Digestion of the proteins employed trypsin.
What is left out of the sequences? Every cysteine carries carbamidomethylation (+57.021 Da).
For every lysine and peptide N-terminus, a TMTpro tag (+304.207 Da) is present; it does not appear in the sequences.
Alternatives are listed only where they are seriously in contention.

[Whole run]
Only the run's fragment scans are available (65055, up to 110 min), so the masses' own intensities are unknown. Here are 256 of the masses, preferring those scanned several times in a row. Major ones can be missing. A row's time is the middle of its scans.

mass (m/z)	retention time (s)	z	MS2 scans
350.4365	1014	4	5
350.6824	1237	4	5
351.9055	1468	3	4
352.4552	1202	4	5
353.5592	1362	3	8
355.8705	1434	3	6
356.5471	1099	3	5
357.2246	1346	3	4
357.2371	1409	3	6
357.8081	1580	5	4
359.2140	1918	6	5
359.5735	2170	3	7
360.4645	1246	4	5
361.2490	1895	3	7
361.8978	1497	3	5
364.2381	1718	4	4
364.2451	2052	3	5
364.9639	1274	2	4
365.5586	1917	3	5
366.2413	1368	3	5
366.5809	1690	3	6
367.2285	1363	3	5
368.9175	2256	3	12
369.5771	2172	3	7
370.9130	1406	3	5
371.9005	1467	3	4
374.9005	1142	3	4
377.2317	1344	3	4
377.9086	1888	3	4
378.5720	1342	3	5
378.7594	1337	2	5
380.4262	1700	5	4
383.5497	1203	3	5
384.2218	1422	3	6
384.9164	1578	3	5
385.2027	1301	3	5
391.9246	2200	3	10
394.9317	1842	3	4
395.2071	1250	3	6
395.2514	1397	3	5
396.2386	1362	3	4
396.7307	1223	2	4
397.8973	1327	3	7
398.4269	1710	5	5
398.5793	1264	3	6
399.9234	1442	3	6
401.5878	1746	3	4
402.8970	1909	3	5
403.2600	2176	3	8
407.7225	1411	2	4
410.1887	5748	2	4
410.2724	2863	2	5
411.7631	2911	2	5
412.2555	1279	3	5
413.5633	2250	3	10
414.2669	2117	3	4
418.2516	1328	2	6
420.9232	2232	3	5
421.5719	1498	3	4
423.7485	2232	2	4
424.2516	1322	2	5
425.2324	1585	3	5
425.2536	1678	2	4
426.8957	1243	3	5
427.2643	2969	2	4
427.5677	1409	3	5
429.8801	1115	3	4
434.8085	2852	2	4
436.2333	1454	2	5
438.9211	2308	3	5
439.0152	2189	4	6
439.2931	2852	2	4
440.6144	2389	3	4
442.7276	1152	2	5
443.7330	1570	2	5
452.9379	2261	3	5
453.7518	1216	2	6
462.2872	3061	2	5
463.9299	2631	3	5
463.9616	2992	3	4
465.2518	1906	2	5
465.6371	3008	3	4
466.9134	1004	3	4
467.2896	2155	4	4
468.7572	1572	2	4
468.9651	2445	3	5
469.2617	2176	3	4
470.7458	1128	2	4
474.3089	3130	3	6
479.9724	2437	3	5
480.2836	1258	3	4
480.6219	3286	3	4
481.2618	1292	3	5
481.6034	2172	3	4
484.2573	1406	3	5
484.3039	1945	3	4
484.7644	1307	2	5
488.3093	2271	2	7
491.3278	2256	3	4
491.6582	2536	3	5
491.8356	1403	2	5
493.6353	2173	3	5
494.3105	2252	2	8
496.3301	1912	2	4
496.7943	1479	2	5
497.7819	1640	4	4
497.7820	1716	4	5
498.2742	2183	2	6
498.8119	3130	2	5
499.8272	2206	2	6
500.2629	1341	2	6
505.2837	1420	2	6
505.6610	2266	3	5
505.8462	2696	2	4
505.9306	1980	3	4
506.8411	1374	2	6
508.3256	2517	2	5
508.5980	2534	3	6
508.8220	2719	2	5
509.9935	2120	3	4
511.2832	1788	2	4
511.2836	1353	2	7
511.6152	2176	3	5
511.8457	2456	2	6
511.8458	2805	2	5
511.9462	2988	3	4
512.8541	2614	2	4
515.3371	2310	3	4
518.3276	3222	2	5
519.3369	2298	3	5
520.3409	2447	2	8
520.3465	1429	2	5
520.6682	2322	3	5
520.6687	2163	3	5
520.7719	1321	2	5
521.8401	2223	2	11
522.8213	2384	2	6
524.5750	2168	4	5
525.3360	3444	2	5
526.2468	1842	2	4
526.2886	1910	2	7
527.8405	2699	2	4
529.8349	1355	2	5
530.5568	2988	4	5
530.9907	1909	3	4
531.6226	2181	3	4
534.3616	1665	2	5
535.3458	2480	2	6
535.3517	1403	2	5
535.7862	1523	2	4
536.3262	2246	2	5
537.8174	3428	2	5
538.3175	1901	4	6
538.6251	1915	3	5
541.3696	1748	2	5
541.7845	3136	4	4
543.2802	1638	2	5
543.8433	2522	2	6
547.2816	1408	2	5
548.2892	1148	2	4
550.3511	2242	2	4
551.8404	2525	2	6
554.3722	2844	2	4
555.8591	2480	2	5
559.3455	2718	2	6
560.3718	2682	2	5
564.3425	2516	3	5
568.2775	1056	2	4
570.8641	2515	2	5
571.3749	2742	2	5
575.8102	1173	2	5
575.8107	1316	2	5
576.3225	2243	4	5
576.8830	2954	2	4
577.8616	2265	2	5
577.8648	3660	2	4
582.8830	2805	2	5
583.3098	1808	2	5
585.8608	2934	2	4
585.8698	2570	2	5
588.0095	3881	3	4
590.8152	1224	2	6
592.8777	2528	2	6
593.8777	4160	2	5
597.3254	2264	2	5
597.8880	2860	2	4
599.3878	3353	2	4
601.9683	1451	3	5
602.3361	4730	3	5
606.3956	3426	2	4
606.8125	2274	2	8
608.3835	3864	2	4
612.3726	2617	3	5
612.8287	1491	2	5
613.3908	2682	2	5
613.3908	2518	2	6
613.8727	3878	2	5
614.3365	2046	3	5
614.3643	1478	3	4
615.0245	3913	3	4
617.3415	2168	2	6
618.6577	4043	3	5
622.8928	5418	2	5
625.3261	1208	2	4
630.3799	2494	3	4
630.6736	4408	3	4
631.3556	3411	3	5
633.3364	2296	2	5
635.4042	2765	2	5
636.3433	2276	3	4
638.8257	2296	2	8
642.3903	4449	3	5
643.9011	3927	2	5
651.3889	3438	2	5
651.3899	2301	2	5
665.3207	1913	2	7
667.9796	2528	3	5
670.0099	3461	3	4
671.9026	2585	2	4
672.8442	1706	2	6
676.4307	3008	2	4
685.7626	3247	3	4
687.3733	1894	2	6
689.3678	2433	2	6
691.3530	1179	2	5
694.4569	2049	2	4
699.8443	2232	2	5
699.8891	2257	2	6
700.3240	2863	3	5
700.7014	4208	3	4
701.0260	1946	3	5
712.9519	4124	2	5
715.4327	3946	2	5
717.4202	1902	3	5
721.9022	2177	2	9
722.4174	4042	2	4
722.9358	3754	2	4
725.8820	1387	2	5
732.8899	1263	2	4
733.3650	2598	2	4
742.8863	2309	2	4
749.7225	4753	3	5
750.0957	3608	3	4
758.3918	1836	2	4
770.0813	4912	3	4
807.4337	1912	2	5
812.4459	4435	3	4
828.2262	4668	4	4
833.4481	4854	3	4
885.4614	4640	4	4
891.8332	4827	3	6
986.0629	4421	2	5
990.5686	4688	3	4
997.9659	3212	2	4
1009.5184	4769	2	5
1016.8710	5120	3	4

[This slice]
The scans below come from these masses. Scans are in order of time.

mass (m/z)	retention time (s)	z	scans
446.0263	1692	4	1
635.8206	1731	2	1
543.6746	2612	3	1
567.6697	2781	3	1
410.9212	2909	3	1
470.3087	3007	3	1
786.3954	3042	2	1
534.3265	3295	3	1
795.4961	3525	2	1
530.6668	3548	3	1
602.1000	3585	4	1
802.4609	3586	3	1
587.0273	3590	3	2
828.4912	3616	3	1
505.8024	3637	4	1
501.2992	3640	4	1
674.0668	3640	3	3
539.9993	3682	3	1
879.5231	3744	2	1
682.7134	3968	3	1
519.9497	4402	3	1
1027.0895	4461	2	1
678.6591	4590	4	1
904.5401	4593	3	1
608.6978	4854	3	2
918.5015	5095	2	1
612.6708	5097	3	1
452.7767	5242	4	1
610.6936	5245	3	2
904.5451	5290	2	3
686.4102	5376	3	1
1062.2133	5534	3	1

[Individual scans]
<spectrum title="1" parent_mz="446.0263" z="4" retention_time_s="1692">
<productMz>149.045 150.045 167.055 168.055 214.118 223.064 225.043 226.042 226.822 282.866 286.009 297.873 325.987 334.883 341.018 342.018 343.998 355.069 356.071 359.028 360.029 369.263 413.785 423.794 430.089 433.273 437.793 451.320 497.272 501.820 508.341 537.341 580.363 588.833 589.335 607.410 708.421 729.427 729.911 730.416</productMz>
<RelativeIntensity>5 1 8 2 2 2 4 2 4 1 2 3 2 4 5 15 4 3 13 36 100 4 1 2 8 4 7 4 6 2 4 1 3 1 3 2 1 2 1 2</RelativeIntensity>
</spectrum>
Labelled peaks:
451.320  y1 +K
580.363  y2 +E
708.421  y3 +Q
369.263  b1^2+ +K
437.793  b2^2+ +H
501.820  b3^2+ +Q
334.883  b3^3+
537.341  b4^2+ +A
Suggested sequence: KHQAQEK, probability 90%

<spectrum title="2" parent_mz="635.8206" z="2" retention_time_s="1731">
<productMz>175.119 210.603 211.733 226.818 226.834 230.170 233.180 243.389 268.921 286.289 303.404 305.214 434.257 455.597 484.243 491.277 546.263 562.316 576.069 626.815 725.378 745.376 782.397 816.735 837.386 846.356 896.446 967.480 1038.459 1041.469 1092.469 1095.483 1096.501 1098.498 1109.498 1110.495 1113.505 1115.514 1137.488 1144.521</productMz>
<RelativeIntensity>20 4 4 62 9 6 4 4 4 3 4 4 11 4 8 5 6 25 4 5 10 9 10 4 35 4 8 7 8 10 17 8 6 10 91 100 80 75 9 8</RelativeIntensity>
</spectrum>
Labelled peaks:
175.119  y1 +R
546.263  y5
837.386  y8 +GAY
434.257  b1 +E
491.277  b2 +G
562.316  b3 +A
725.378  b4 +Y
782.397  b5 +G
896.446  b6 +N
967.480  b7 +A
626.815  precursor-18^2+
305.214  cleaved tag
Suggested sequence: EGAYGNAER, probability 99%

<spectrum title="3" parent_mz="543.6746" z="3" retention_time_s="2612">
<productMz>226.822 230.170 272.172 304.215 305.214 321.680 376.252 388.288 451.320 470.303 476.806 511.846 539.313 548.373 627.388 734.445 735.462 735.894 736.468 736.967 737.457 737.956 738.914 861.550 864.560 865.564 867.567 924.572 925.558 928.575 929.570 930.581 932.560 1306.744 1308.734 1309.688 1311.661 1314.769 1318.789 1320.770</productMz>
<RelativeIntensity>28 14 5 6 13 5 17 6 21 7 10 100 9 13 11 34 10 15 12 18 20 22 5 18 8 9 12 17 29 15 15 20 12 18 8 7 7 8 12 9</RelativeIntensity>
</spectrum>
Labelled peaks:
272.172  y2 +PR
627.388  y8^2+
376.252  b1 +A
321.680  b3^2+ +HE
925.558  b6 +LGL
305.214  cleaved tag
Suggested sequence: AHELGLKPR, probability 90%

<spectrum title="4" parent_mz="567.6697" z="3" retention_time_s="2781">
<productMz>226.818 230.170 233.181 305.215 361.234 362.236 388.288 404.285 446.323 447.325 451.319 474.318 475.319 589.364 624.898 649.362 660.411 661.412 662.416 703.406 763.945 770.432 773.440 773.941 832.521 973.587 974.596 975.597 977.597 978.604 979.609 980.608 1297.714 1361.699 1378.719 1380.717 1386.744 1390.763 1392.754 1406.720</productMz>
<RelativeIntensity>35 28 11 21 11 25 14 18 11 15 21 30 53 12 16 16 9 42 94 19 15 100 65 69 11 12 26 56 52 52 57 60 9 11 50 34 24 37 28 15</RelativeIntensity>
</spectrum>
Labelled peaks:
1297.714  y8
649.362  y8^2+
404.285  b1 +V
589.364  b3 +GQ
703.406  b4 +N
624.898  b6^2+ +LK
763.945  b8^2+ +YD
305.215  cleaved tag
Suggested sequence: VGQNLKYDR, probability 90%

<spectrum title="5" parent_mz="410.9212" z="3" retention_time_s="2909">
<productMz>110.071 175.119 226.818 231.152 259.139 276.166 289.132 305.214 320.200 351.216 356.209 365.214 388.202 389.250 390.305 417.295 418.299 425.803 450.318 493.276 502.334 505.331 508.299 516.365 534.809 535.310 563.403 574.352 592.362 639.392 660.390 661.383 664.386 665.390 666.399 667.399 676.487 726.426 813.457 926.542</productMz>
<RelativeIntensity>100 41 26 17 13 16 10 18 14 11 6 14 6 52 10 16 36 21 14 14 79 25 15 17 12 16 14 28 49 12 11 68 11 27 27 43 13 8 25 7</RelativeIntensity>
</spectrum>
Labelled peaks:
175.119  y1 +R
276.166  y2 +T
389.250  y3 +I
502.334  y4 +L
639.392  y5 +H
320.200  y5^2+
726.426  y6 +S
813.457  y7 +S
418.299  b1 +L
505.331  b2 +S
592.362  b3 +S
365.214  b4^2+ +H
259.139  y2-17
574.352  b3-18
356.209  b4-18^2+
390.305  a1
110.071  immonium H
305.214  cleaved tag
Suggested sequence: LSSHLITR, probability 99%

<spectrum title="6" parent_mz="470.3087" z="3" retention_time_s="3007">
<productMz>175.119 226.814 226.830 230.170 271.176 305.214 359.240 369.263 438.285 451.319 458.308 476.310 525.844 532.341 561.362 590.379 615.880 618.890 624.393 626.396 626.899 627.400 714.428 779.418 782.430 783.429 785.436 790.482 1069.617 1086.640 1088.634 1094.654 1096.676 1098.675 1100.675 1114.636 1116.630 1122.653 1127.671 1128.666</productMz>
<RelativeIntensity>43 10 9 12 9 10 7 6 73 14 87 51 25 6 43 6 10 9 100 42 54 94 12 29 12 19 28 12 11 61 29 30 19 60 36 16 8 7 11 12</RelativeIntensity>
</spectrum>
Labelled peaks:
175.119  y1 +R
359.240  y3 +AI
458.308  y4 +V
369.263  b1^2+ +K
476.310  b3^2+ +VD
525.844  b4^2+ +V
561.362  b5^2+ +A
271.176  y2-17
305.214  cleaved tag
Suggested sequence: KVDVAIR, probability 99%

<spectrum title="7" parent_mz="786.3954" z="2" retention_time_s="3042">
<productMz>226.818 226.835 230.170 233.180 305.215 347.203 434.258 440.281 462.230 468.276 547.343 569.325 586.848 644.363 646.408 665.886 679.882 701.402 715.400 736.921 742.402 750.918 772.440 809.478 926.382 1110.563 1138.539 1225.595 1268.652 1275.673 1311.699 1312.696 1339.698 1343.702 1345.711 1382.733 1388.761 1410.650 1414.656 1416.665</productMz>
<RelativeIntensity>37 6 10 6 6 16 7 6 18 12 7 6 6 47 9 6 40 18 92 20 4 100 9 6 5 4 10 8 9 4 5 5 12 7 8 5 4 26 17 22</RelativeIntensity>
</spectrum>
Labelled peaks:
347.203  y3 +ATR
462.230  y4 +D
926.382  y8
1138.539  y10 +LV
434.258  b1 +E
547.343  b2 +L
646.408  b3 +V
809.478  b4 +Y
1110.563  b7 +GED
1225.595  b8 +D
305.215  cleaved tag
Suggested sequence: ELVYGEDDATR, probability 90%

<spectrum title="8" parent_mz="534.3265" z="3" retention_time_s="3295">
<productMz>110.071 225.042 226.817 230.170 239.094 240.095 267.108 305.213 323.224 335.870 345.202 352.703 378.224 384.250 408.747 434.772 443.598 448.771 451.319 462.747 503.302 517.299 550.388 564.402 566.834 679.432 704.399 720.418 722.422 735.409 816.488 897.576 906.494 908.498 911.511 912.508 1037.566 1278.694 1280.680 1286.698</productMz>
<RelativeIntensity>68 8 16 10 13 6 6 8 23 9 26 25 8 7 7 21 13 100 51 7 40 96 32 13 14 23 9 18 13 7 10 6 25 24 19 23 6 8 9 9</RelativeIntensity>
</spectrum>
Labelled peaks:
451.319  y1 +K
564.402  y2 +L
897.576  y5 +GYL
704.399  b4
352.703  b4^2+
462.747  b6^2+ +GY
1037.566  b7 +L
305.213  cleaved tag
Suggested sequence: RGADGYLLK, probability 99%

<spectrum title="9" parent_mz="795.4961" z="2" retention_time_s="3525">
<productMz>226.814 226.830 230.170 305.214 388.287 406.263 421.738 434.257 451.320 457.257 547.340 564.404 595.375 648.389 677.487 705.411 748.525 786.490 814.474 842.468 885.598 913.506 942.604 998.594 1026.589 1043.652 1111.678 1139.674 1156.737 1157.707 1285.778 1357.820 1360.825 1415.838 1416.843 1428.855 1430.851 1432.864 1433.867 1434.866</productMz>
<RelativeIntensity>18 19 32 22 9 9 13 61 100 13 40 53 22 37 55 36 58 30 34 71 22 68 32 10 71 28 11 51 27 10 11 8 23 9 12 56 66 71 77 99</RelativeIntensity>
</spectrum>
Labelled peaks:
451.320  y1 +K
564.404  y2 +L
677.487  y3 +L
748.525  y4 +A
942.604  y6 +GH
1043.652  y7 +T
1156.737  y8 +L
434.257  b1 +E
547.340  b2 +L
648.389  b3 +T
705.411  b4 +G
842.468  b5 +H
421.738  b5^2+
913.506  b6 +A
457.257  b6^2+
1026.589  b7 +L
1139.674  b8 +L
406.263  a1
814.474  a5
998.594  a7
1111.678  a8
786.490  precursor-18^2+
305.214  cleaved tag
Suggested sequence: ELTGHALLK, probability 99%

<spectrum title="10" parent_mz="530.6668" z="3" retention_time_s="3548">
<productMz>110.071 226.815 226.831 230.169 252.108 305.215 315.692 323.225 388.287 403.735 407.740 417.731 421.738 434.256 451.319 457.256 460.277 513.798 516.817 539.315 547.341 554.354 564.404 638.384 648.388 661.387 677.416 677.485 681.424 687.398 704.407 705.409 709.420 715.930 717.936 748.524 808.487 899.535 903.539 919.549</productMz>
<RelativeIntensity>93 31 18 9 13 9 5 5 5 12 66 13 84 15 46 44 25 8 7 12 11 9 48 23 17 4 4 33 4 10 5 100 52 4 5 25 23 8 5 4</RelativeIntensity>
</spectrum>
Same neutral mass as scan 9, at another charge and at about the same time. Recurring here: that scan's b3, b4, b5^2+, b6^2+, y1, y2, y3 and y4.
Labelled peaks:
451.319  y1 +K
564.404  y2 +L
677.485  y3 +L
748.524  y4 +A
434.256  b1 +E
547.341  b2 +L
648.388  b3 +T
705.409  b4 +G
421.738  b5^2+ +H
457.256  b6^2+ +A
513.798  b7^2+ +L
687.398  b4-18
677.416  a4
110.071  immonium H
305.215  cleaved tag
Suggested sequence: ELTGHALLK, probability 99%

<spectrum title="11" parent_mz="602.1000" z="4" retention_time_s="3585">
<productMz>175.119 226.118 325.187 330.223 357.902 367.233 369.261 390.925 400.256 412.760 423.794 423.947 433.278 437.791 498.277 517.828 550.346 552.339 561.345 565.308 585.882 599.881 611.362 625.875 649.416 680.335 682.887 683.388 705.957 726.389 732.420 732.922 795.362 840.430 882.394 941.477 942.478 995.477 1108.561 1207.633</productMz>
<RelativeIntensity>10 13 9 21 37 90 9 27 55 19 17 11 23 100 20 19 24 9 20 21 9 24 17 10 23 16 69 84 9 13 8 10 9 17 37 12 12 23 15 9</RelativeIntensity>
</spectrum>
Labelled peaks:
175.119  y1 +R
565.308  y4 +IYN
680.335  y5 +D
795.362  y6 +D
882.394  y7 +S
995.477  y8 +I
1108.561  y9 +I
1207.633  y10 +V
369.261  b1^2+ +K
437.791  b2^2+ +H
550.346  b4^2+ +PQ
367.233  b4^3+
599.881  b5^2+ +V
400.256  b5^3+
649.416  b6^2+ +V
433.278  b6^3+
705.957  b7^2+ +I
226.118  internal PQ
325.187  internal PQV
Suggested sequence: KHPQVVIISDDIYNR, probability 99%

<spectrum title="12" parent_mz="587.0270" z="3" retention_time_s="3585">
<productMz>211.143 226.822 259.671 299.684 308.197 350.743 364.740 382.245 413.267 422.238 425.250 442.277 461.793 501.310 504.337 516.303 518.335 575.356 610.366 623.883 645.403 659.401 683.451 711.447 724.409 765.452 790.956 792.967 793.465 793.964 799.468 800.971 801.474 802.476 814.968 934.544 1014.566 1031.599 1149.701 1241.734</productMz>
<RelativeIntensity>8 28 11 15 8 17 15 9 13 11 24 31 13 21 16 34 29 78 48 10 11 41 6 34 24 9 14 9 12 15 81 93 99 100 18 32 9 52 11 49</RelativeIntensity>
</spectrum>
Labelled peaks:
442.277  y4
610.366  y6 +PA
724.409  y7 +N
934.544  y9 +PL
1031.599  y10 +P
516.303  y10^2+
1241.734  y12 +PL
518.335  b2 +GR
259.671  b2^2+
308.197  b3^2+ +P
364.740  b4^2+ +L
413.267  b5^2+ +P
461.793  b6^2+ +P
1149.701  b8 +LN
575.356  b8^2+
623.883  b9^2+ +P
659.401  b10^2+ +A
425.250  y4-17
1014.566  y10-17
501.310  b2-17
299.684  b3-17^2+
711.447  b4-17
211.143  internal PL
422.238  internal PPLN
Suggested sequence: GRPLPPLNPAPLGR, probability 99%

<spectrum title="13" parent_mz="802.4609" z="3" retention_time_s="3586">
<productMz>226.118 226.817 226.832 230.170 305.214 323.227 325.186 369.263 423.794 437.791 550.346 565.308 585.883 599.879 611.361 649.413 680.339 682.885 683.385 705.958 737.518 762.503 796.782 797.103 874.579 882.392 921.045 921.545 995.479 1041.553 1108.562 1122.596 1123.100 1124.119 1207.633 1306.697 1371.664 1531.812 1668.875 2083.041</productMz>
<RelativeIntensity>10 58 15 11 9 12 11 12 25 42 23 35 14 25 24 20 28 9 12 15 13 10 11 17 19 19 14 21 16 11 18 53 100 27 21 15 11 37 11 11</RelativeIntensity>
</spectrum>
Same neutral mass as scan 11, at another charge and at about the same time. The peaks in common include that scan's b6^2+, b7^2+, y4, y5, y7, y8, y9 and y10.
Labelled peaks:
565.308  y4
680.339  y5 +D
882.392  y7 +SD
995.479  y8 +I
1108.562  y9 +I
1207.633  y10 +V
1306.697  y11 +V
1531.812  y13 +PQ
1668.875  y14 +H
737.518  b1 +K
369.263  b1^2+
874.579  b2 +H
437.791  b2^2+
550.346  b4^2+ +PQ
599.879  b5^2+ +V
649.413  b6^2+ +V
705.958  b7^2+ +I
762.503  b8^2+ +I
921.045  b11^2+ +SDD
796.782  precursor-17^3+
226.118  internal PQ
325.186  internal PQV
305.214  cleaved tag
921.545  b11^2+ 13C
Suggested sequence: KHPQVVIISDDIYNR, probability 99%

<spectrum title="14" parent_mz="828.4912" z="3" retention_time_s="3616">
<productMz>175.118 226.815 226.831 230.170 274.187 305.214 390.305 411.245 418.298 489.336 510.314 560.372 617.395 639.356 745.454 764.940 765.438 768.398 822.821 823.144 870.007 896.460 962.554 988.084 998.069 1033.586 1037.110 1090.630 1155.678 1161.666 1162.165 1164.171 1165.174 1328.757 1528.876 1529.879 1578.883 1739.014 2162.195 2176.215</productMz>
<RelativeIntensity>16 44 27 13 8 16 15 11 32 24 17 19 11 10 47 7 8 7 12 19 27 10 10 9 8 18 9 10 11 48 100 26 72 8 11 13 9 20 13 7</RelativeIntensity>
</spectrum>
Labelled peaks:
175.118  y1 +R
274.187  y2 +V
411.245  y3 +H
510.314  y4 +V
639.356  y5 +E
768.398  y6 +E
896.460  y7 +Q
1328.757  y8 +K
1528.876  y10 +SI
764.940  y10^2+
1739.014  y12 +PL
870.007  y12^2+
962.554  y14^2+ +GQ
998.069  y15^2+ +A
1033.586  y16^2+ +A
418.298  b1 +I
489.336  b2 +A
560.372  b3 +A
617.395  b4 +G
745.454  b5 +Q
1037.110  b14^2+
390.305  a1
822.821  precursor-17^3+
305.214  cleaved tag
765.438  y10^2+ 13C
1529.879  y10 13C
Suggested sequence: IAAGQPLSIKQEEVHVR, probability 99%

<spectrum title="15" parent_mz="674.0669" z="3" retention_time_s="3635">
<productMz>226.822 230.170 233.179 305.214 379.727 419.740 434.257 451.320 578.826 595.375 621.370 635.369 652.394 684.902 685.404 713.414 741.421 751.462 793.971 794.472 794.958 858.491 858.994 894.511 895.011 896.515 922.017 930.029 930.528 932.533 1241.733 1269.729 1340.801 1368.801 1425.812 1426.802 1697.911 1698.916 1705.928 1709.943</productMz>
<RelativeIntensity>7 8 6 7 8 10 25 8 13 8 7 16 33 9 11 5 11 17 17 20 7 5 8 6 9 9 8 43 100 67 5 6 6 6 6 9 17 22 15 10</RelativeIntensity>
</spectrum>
Labelled peaks:
451.320  y1 +K
595.375  y3 +GS
652.394  y4 +G
751.462  y5 +V
793.971  y13^2+
434.257  b1 +E
379.727  b4^2+ +PAR
578.826  b8^2+
1269.729  b9 +I
635.369  b9^2+
1368.801  b10 +V
684.902  b10^2+
1425.812  b11 +G
713.414  b11^2+
741.421  b4-17
419.740  b5-17^2+
1241.733  a9
1340.801  a10
305.214  cleaved tag
685.404  b10^2+ 13C
794.472  y13^2+ 13C
Suggested sequence: EPARPMVAIVGGSK, probability 99%

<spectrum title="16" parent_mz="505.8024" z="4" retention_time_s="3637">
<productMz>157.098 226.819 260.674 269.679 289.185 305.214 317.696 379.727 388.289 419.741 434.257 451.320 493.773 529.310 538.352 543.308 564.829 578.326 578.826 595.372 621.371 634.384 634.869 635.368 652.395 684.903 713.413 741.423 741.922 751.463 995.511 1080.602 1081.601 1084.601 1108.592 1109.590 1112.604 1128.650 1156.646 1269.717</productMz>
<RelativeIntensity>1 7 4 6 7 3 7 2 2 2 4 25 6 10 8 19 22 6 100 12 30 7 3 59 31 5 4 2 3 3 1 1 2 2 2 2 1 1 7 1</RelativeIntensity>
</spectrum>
Same neutral mass as scan 15, at another charge and at about the same time. The peaks in common include that scan's b8^2+, b9^2+, b10^2+, b11^2+, y1, y3, y4 and y5.
Labelled peaks:
451.320  y1 +K
538.352  y2 +S
269.679  y2^2+
595.372  y3 +G
652.395  y4 +G
751.463  y5 +V
434.257  b1 +E
379.727  b4^2+ +PAR
493.773  b6^2+ +PM
543.308  b7^2+ +V
1156.646  b8 +A
578.826  b8^2+
635.368  b9^2+ +I
684.903  b10^2+ +V
713.413  b11^2+ +G
741.922  b12^2+ +G
260.674  y2-18^2+
289.185  y3-18^2+
634.384  y4-18
317.696  y4-18^2+
741.423  b4-17
419.741  b5-17^2+
1128.650  a8
157.098  internal VG
305.214  cleaved tag
Suggested sequence: EPARPMVAIVGGSK, probability 99%

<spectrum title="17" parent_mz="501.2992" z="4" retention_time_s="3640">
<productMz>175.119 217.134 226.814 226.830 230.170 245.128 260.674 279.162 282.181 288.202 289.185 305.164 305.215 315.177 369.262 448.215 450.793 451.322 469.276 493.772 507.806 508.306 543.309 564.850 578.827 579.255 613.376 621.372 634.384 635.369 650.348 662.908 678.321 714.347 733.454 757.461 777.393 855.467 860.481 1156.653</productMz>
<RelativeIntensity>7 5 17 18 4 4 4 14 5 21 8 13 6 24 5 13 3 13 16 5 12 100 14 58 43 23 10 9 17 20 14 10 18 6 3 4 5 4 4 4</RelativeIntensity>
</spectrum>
Against scan 15, this peptide measures about 18.01 Da lighter. The peaks in common include that scan's b8^2+, b9^2+ and y1. Moved by the same mass: scan 15's y4 to 634.384, y5 to 733.454.
Labelled peaks:
451.322  y1 +K
260.674  y2^2+ +S(-h2o)
289.185  y3^2+ +G
634.384  y4 +G
733.454  y5 +V
493.772  b6^2+
543.309  b7^2+ +V
1156.653  b8 +A
578.827  b8^2+
635.369  b9^2+ +I
305.215  cleaved tag
Suggested sequence: EPARPMVAIVGGS(-h2o)K, probability 90%

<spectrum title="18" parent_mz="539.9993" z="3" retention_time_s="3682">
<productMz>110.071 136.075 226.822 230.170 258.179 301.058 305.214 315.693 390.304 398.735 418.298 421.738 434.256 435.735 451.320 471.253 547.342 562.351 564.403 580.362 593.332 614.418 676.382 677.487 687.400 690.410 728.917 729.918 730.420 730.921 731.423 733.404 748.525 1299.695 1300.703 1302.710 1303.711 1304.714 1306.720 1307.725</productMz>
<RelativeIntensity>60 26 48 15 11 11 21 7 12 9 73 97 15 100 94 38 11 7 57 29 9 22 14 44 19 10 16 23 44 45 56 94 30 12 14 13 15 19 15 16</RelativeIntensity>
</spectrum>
Relative to scan 10, the neutral mass is about 28.00 Da heavier. Shared peaks include that scan's b1, b2, y1, y2, y3 and y4. Shifted by that mass, divided by the ion's charge: scan 10's b3 to 676.382, b4 to 733.404, b5^2+ to 435.735, b6^2+ to 471.253.
Labelled peaks:
451.320  y1 +K
564.403  y2 +L
677.487  y3 +L
748.525  y4 +A
434.256  b1 +E
547.342  b2 +L
676.382  b3 +T(fo)
733.404  b4 +G
435.735  b5^2+ +H
471.253  b6^2+ +A
110.071  immonium H
305.214  cleaved tag
Suggested sequence: ELT(fo)GHALLK, probability 90%

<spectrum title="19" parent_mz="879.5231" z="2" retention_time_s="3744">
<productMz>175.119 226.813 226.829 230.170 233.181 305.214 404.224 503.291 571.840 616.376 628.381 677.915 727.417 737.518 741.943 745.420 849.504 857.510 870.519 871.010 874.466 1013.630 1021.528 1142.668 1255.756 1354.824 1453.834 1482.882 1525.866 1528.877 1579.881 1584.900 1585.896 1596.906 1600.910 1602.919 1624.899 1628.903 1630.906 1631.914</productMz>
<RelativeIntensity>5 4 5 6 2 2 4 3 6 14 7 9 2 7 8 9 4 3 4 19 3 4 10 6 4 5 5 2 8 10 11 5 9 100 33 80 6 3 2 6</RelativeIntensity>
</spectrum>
Labelled peaks:
175.119  y1 +R
404.224  y3 +QT
503.291  y4 +V
616.376  y5 +L
745.420  y6 +E
874.466  y7 +E
1021.528  y8 +F
737.518  b1 +K
1013.630  b3 +FE
1142.668  b4 +E
571.840  b4^2+
1255.756  b5 +L
628.381  b5^2+
1354.824  b6 +V
677.915  b6^2+
1482.882  b7 +Q
741.943  b7^2+
727.417  y6-18
870.519  precursor-18^2+
871.010  precursor-17^2+
305.214  cleaved tag
Suggested sequence: KFEELVQTR, probability 99%

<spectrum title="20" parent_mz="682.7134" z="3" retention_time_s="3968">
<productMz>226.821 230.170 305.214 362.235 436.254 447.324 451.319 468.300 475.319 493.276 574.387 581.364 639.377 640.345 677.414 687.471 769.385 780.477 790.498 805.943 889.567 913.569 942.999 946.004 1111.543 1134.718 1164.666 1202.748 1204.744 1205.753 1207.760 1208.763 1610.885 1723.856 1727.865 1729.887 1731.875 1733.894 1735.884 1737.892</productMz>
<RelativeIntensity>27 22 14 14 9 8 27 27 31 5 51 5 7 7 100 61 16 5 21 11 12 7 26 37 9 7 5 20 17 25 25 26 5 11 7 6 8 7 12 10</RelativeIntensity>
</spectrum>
Labelled peaks:
468.300  y5^2+
1164.666  y7 +ND
639.377  y8^2+ +I
1610.885  y11 +GFE
805.943  y11^2+
436.254  b1 +M
493.276  b2 +G
640.345  b3 +F
769.385  b4 +E
1111.543  b7 +IND
305.214  cleaved tag
Suggested sequence: MGFEINDTNLKR, probability 90%
Probably mixed in: GIVLPEK, 2+, precursor 682.44. Ions: y1 451.319, b2 475.319, b3 574.387, y3 677.414, b4 687.471, y4 790.498, y5 889.567, b6 913.569

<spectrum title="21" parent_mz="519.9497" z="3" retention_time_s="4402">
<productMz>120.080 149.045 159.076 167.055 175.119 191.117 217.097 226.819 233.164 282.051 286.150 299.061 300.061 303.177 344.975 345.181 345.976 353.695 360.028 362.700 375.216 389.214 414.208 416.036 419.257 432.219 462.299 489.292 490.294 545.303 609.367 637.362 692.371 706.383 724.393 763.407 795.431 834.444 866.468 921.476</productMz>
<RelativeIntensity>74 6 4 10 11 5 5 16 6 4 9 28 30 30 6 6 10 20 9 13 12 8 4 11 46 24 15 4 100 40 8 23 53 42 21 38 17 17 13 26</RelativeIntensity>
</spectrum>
Labelled peaks:
175.119  y1 +R
303.177  y2 +Q
432.219  y3 +E
545.303  y4 +L
692.371  y5 +F
763.407  y6 +A
834.444  y7 +A
921.476  y8 +S
419.257  b1 +N
490.294  b2 +A
637.362  b3 +F
724.393  b4 +S
795.431  b5 +A
866.468  b6 +A
286.150  y2-17
414.208  y3-18
706.383  b4-18
462.299  a2
609.367  a3
159.076  internal SA
120.080  immonium F
Suggested sequence: NAFSAAFLEQR, probability 99%

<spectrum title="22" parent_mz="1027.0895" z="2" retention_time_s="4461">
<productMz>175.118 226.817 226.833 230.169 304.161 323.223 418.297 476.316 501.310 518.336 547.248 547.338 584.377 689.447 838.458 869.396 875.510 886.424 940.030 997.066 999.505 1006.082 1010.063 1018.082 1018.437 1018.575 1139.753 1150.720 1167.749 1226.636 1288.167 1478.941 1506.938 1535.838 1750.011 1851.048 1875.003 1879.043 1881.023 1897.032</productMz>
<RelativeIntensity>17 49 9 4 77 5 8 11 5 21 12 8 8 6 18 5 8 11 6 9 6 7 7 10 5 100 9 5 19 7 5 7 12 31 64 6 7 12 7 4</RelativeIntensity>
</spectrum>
Labelled peaks:
175.118  y1 +R
304.161  y2 +E
547.248  y4 +QD
886.424  y7 +PLE
999.505  y8 +L
1226.636  y10 +NL
1535.838  y13 +PIV
518.336  b2 +GR
1167.749  b8
584.377  b8^2+
689.447  b10^2+ +PL
1506.938  b11 +E
1750.011  b13 +QD
875.510  b13^2+
1879.043  b14 +E
940.030  b14^2+
869.396  y7-17
501.310  b2-17
1150.720  b8-17
1139.753  a8
1478.941  a11
1018.082  precursor-18^2+
1018.575  precursor-17^2+
Suggested sequence: GRPIVNLLPLEQDER, probability 99%

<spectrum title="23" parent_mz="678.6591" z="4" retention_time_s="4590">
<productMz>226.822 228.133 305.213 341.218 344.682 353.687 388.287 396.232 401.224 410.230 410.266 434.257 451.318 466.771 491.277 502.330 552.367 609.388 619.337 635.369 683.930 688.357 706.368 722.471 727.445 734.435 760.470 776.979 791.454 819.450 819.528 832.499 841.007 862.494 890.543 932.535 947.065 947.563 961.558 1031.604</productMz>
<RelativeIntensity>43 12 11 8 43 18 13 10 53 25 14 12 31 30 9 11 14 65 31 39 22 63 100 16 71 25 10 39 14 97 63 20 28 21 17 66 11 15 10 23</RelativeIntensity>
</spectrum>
Labelled peaks:
451.318  y1 +K
552.367  y2 +T
609.388  y3 +G
722.471  y4 +L
819.528  y5 +P
410.266  y5^2+
683.930  y7^2+ +KD
727.445  y8^2+ +S
776.979  y9^2+ +V
841.007  y10^2+ +Q
890.543  y11^2+ +V
434.257  b1 +E
491.277  b2 +G
619.337  b3 +Q
706.368  b4 +S
819.450  b5 +I
932.535  b6 +L
1031.604  b7 +V
832.499  y10-17^2+
688.357  b4-18
791.454  a5
228.133  internal VQ
341.218  internal LVQ
635.369  internal SKD
734.435  internal VSKD
305.213  cleaved tag
Suggested sequence: EGQSILVQVSKDPLGTK, probability 99%

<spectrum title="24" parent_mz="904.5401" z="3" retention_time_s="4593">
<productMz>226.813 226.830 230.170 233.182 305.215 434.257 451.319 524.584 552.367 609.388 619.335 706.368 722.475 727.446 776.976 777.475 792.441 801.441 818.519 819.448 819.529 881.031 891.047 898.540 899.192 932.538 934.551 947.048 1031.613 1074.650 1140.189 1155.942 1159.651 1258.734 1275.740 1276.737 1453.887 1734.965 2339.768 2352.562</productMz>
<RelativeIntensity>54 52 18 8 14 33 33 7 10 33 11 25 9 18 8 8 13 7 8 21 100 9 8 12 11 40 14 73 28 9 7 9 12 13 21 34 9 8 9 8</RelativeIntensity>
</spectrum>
The same neutral mass as scan 23, at another charge and at about the same time. Shared peaks include scan 23's b7, y1, y2, y3, y4, y5, y8^2+ and y9^2+.
Labelled peaks:
451.319  y1 +K
552.367  y2 +T
609.388  y3 +G
722.475  y4 +L
819.529  y5 +P
934.551  y6 +D
1453.887  y8 +SK
727.446  y8^2+
776.976  y9^2+ +V
434.257  b1 +E
619.335  b3 +GQ
706.368  b4 +S
819.448  b5 +I
932.538  b6 +L
1031.613  b7 +V
1159.651  b8 +Q
1258.734  b9 +V
947.048  b12^2+ +SKD
801.441  b5-18
881.031  b11-17^2+
898.540  precursor-18^3+
305.215  cleaved tag
777.475  y9^2+ 13C
Suggested sequence: EGQSILVQVSKDPLGTK, probability 99%

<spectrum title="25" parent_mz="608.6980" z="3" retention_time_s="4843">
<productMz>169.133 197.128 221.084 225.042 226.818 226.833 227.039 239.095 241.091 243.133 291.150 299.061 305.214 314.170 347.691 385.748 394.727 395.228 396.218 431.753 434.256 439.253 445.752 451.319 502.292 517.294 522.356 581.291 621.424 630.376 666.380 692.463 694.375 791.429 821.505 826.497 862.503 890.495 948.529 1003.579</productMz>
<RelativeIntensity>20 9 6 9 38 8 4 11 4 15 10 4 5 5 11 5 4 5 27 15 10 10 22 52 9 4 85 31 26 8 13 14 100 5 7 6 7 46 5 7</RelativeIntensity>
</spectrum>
Labelled peaks:
451.319  y1 +K
522.356  y2 +A
621.424  y3 +V
692.463  y4 +A
821.505  y5 +E
434.256  b1 +E
581.291  b2 +M(ox)
694.375  b3 +L
791.429  b4 +P
890.495  b5 +V
1003.579  b6 +L
517.294  b2-64
630.376  b3-64
826.497  b5-64
666.380  a3
862.503  a5
169.133  internal PV-28
197.128  internal PV
243.133  internal LE
314.170  internal LEA
439.253  internal PVLE
305.214  cleaved tag
Suggested sequence: EM(ox)LPVLEAVAK, probability 99%

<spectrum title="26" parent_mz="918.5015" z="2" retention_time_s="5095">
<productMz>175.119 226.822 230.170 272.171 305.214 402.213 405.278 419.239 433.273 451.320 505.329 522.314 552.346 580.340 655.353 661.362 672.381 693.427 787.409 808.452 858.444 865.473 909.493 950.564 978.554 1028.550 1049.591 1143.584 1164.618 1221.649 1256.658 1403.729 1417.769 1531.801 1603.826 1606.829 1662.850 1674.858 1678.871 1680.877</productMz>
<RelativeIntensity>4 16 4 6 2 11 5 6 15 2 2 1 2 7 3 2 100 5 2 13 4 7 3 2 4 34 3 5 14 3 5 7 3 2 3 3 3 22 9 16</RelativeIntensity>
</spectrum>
Labelled peaks:
175.119  y1 +R
419.239  y3 +PF
672.381  y6 +GPV
787.409  y7 +D
858.444  y8 +A
1028.550  y10 +GI
1143.584  y11 +D
1256.658  y12 +L
1403.729  y13 +F
433.273  b1 +Q
580.340  b2 +F
693.427  b3 +L
808.452  b4 +D
865.473  b5 +G
978.554  b6 +I
1049.591  b7 +A
1164.618  b8 +D
1221.649  b9 +G
1417.769  b11 +PV
402.213  y3-17
655.353  y6-17
405.278  a1
552.346  a2
950.564  a6
909.493  precursor-18^2+
305.214  cleaved tag
Suggested sequence: QFLDGIADGPVPFR, probability 99%

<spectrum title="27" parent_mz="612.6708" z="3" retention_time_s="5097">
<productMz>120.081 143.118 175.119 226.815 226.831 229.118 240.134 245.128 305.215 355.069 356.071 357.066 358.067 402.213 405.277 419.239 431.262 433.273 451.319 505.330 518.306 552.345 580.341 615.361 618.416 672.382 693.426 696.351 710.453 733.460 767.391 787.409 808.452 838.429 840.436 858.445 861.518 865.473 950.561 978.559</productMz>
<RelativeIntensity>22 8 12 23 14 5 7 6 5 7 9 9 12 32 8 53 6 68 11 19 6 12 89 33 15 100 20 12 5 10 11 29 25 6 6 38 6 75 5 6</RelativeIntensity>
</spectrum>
The same neutral mass as scan 26, in a different charge state and at about the same time. Shared peaks include that scan's b4, b5, b6, y1, y3, y6, y7 and y8.
Labelled peaks:
175.119  y1 +R
419.239  y3 +PF
518.306  y4 +V
615.361  y5 +P
672.382  y6 +G
787.409  y7 +D
858.445  y8 +A
433.273  b1 +Q
580.341  b2 +F
693.426  b3 +L
808.452  b4 +D
865.473  b5 +G
978.559  b6 +I
402.213  y3-17
840.436  y8-18
405.277  a1
552.345  a2
950.561  a6
229.118  internal LD
245.128  internal PF
120.081  immonium F
305.215  cleaved tag
Suggested sequence: QFLDGIADGPVPFR, probability 99%

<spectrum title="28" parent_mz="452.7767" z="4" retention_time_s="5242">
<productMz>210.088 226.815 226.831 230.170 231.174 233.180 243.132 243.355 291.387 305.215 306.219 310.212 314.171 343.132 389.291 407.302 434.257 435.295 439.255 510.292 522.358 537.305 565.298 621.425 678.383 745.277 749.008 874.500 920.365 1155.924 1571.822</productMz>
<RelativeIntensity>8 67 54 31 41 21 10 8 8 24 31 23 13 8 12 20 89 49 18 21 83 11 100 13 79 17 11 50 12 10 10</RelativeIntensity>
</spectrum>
Against scan 25, the neutral mass is about 15.99 Da lighter. Recurring here: that scan's b1, y2 and y3. Shifted by that mass: that scan's b2 to 565.298, b3 to 678.383, b5 to 874.500.
Labelled peaks:
522.358  y2 +AK
621.425  y3 +V
434.257  b1 +E
565.298  b2 +M
678.383  b3 +L
874.500  b5 +PV
537.305  a2
243.132  internal LE
310.212  internal LPV
314.171  internal LEA
439.255  internal PVLE
510.292  internal PVLEA
305.215  cleaved tag
Suggested sequence: EMLPVLEAVAK, probability 99%

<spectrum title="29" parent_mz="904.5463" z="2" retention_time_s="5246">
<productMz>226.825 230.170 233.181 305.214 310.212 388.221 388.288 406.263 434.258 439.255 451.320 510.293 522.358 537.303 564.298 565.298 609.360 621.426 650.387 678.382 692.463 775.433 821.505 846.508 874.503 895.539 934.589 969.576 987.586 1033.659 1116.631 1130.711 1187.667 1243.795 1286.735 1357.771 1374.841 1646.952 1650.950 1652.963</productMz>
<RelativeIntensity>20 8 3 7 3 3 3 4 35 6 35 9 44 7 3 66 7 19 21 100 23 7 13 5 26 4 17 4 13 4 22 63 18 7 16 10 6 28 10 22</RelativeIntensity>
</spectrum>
The same neutral mass as scan 28, in a different charge state and at about the same time. The peaks in common include that scan's b1, b2, b3, b5, y2 and y3.
Labelled peaks:
451.320  y1 +K
522.358  y2 +A
621.426  y3 +V
692.463  y4 +A
821.505  y5 +E
934.589  y6 +L
1033.659  y7 +V
1130.711  y8 +P
1243.795  y9 +L
1374.841  y10 +M
434.258  b1 +E
565.298  b2 +M
678.382  b3 +L
775.433  b4 +P
874.503  b5 +V
987.586  b6 +L
1116.631  b7 +E
1187.667  b8 +A
1286.735  b9 +V
1357.771  b10 +A
969.576  b6-18
406.263  a1
537.303  a2
650.387  a3
846.508  a5
895.539  precursor-18^2+
310.212  internal LPV
439.255  internal PVLE
510.293  internal PVLEA
609.360  internal PVLEAV
305.214  cleaved tag
Suggested sequence: EMLPVLEAVAK, probability 99%

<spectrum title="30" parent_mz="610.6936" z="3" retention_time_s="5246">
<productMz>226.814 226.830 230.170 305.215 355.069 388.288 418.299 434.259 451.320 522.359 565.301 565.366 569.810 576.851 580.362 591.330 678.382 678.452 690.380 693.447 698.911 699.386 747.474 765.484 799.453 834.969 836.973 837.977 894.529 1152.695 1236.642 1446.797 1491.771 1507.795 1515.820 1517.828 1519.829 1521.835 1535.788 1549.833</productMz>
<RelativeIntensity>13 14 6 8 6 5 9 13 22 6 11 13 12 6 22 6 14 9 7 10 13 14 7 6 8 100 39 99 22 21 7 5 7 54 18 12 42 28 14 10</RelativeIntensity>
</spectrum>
Labelled peaks:
451.320  y1 +K
522.359  y2 +A
1152.695  y8
576.851  y8^2+
698.911  y10^2+ +ML
434.259  b1 +E
565.301  b2 +M
678.382  b3 +L
305.215  cleaved tag
Suggested sequence: EMLPVLEAVAK + a sodium ion in place of a proton (+21.982 Da) (site open), probability 40%

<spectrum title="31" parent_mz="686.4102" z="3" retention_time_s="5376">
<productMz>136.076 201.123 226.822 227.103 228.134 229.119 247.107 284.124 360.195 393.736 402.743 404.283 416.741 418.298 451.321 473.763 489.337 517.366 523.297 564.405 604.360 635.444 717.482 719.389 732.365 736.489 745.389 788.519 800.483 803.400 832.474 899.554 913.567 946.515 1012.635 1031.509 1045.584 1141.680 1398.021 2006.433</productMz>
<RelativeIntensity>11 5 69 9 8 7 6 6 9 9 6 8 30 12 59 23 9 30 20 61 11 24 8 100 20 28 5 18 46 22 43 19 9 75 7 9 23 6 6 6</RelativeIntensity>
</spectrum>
Labelled peaks:
451.321  y1 +K
564.405  y2 +I
635.444  y3 +A
736.489  y4 +T
899.554  y5 +Y
1012.635  y6 +L
418.298  b1 +L
489.337  b2 +A
604.360  b3 +D
719.389  b4 +D
832.474  b5 +I
946.515  b6 +N
1045.584  b7 +V
201.123  internal DI-28
228.134  internal IN
229.119  internal DI
136.076  immonium Y
Suggested sequence: LADDINVLYTAIK, probability 99%
Probably mixed in: VLPADLLDIASENNLR, 3+, precursor 686.39. Ions: b2 517.366, y6 732.365, b5 800.483, y7 803.400, b6 913.567, y9 1031.509, b8 1141.680

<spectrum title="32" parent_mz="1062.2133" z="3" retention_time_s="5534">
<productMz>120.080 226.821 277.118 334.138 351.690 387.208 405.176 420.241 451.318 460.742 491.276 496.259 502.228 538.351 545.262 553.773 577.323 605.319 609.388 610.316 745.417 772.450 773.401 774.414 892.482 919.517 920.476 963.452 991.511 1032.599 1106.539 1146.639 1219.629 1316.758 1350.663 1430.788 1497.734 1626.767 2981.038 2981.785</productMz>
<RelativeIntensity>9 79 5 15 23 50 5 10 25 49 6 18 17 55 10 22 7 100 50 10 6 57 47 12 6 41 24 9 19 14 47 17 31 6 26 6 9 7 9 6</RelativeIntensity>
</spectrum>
Labelled peaks:
451.318  y1 +K
538.351  y2 +S
609.388  y3 +A
772.450  y4 +Y
919.517  y5 +F
1032.599  y6 +L
1146.639  y7 +N
1316.758  y9 +GL
1430.788  y10 +N
420.241  b1 +D
491.276  b2 +A
605.319  b3 +N
773.401  b5 +PA
920.476  b6 +F
991.511  b7 +A
1106.539  b8 +D
1219.629  b9 +L
1350.663  b10 +M
1497.734  b11 +F
1626.767  b12 +E
577.323  a3
745.417  a5
892.482  a6
277.118  internal FE
334.138  internal FAD
405.176  internal FEQ
502.228  internal PAFAD
120.080  immonium F
Suggested sequence: DANPAFADLMFEQNGLNLFYASK, probability 99%

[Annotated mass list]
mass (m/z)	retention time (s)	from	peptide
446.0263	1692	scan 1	KHQAQEK
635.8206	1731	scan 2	EGAYGNAER
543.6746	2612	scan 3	AHELGLKPR
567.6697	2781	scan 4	VGQNLKYDR
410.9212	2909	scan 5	LSSHLITR
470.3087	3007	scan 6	KVDVAIR
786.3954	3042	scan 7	ELVYGEDDATR
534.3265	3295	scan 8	RGADGYLLK
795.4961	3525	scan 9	ELTGHALLK
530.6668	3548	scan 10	ELTGHALLK
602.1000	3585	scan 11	KHPQVVIISDDIYNR
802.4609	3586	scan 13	KHPQVVIISDDIYNR
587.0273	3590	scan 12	GRPLPPLNPAPLGR
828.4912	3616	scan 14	IAAGQPLSIKQEEVHVR
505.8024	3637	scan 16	EPARPMVAIVGGSK
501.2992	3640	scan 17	EPARPMVAIVGGS(-h2o)K
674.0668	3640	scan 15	EPARPMVAIVGGSK
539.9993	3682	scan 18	ELT(fo)GHALLK
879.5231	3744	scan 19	KFEELVQTR
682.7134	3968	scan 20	MGFEINDTNLKR
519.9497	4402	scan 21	NAFSAAFLEQR
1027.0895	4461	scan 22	GRPIVNLLPLEQDER
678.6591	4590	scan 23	EGQSILVQVSKDPLGTK
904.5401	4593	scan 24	EGQSILVQVSKDPLGTK
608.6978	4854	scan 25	EM(ox)LPVLEAVAK
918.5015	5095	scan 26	QFLDGIADGPVPFR
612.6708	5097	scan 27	QFLDGIADGPVPFR
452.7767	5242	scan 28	EMLPVLEAVAK
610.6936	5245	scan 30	EMLPVLEAVAK with a sodium ion in place of a proton (+21.982 Da) (unlocalised) (only a guess)
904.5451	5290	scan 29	EMLPVLEAVAK
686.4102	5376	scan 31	LADDINVLYTAIK
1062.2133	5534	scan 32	DANPAFADLMFEQNGLNLFYASK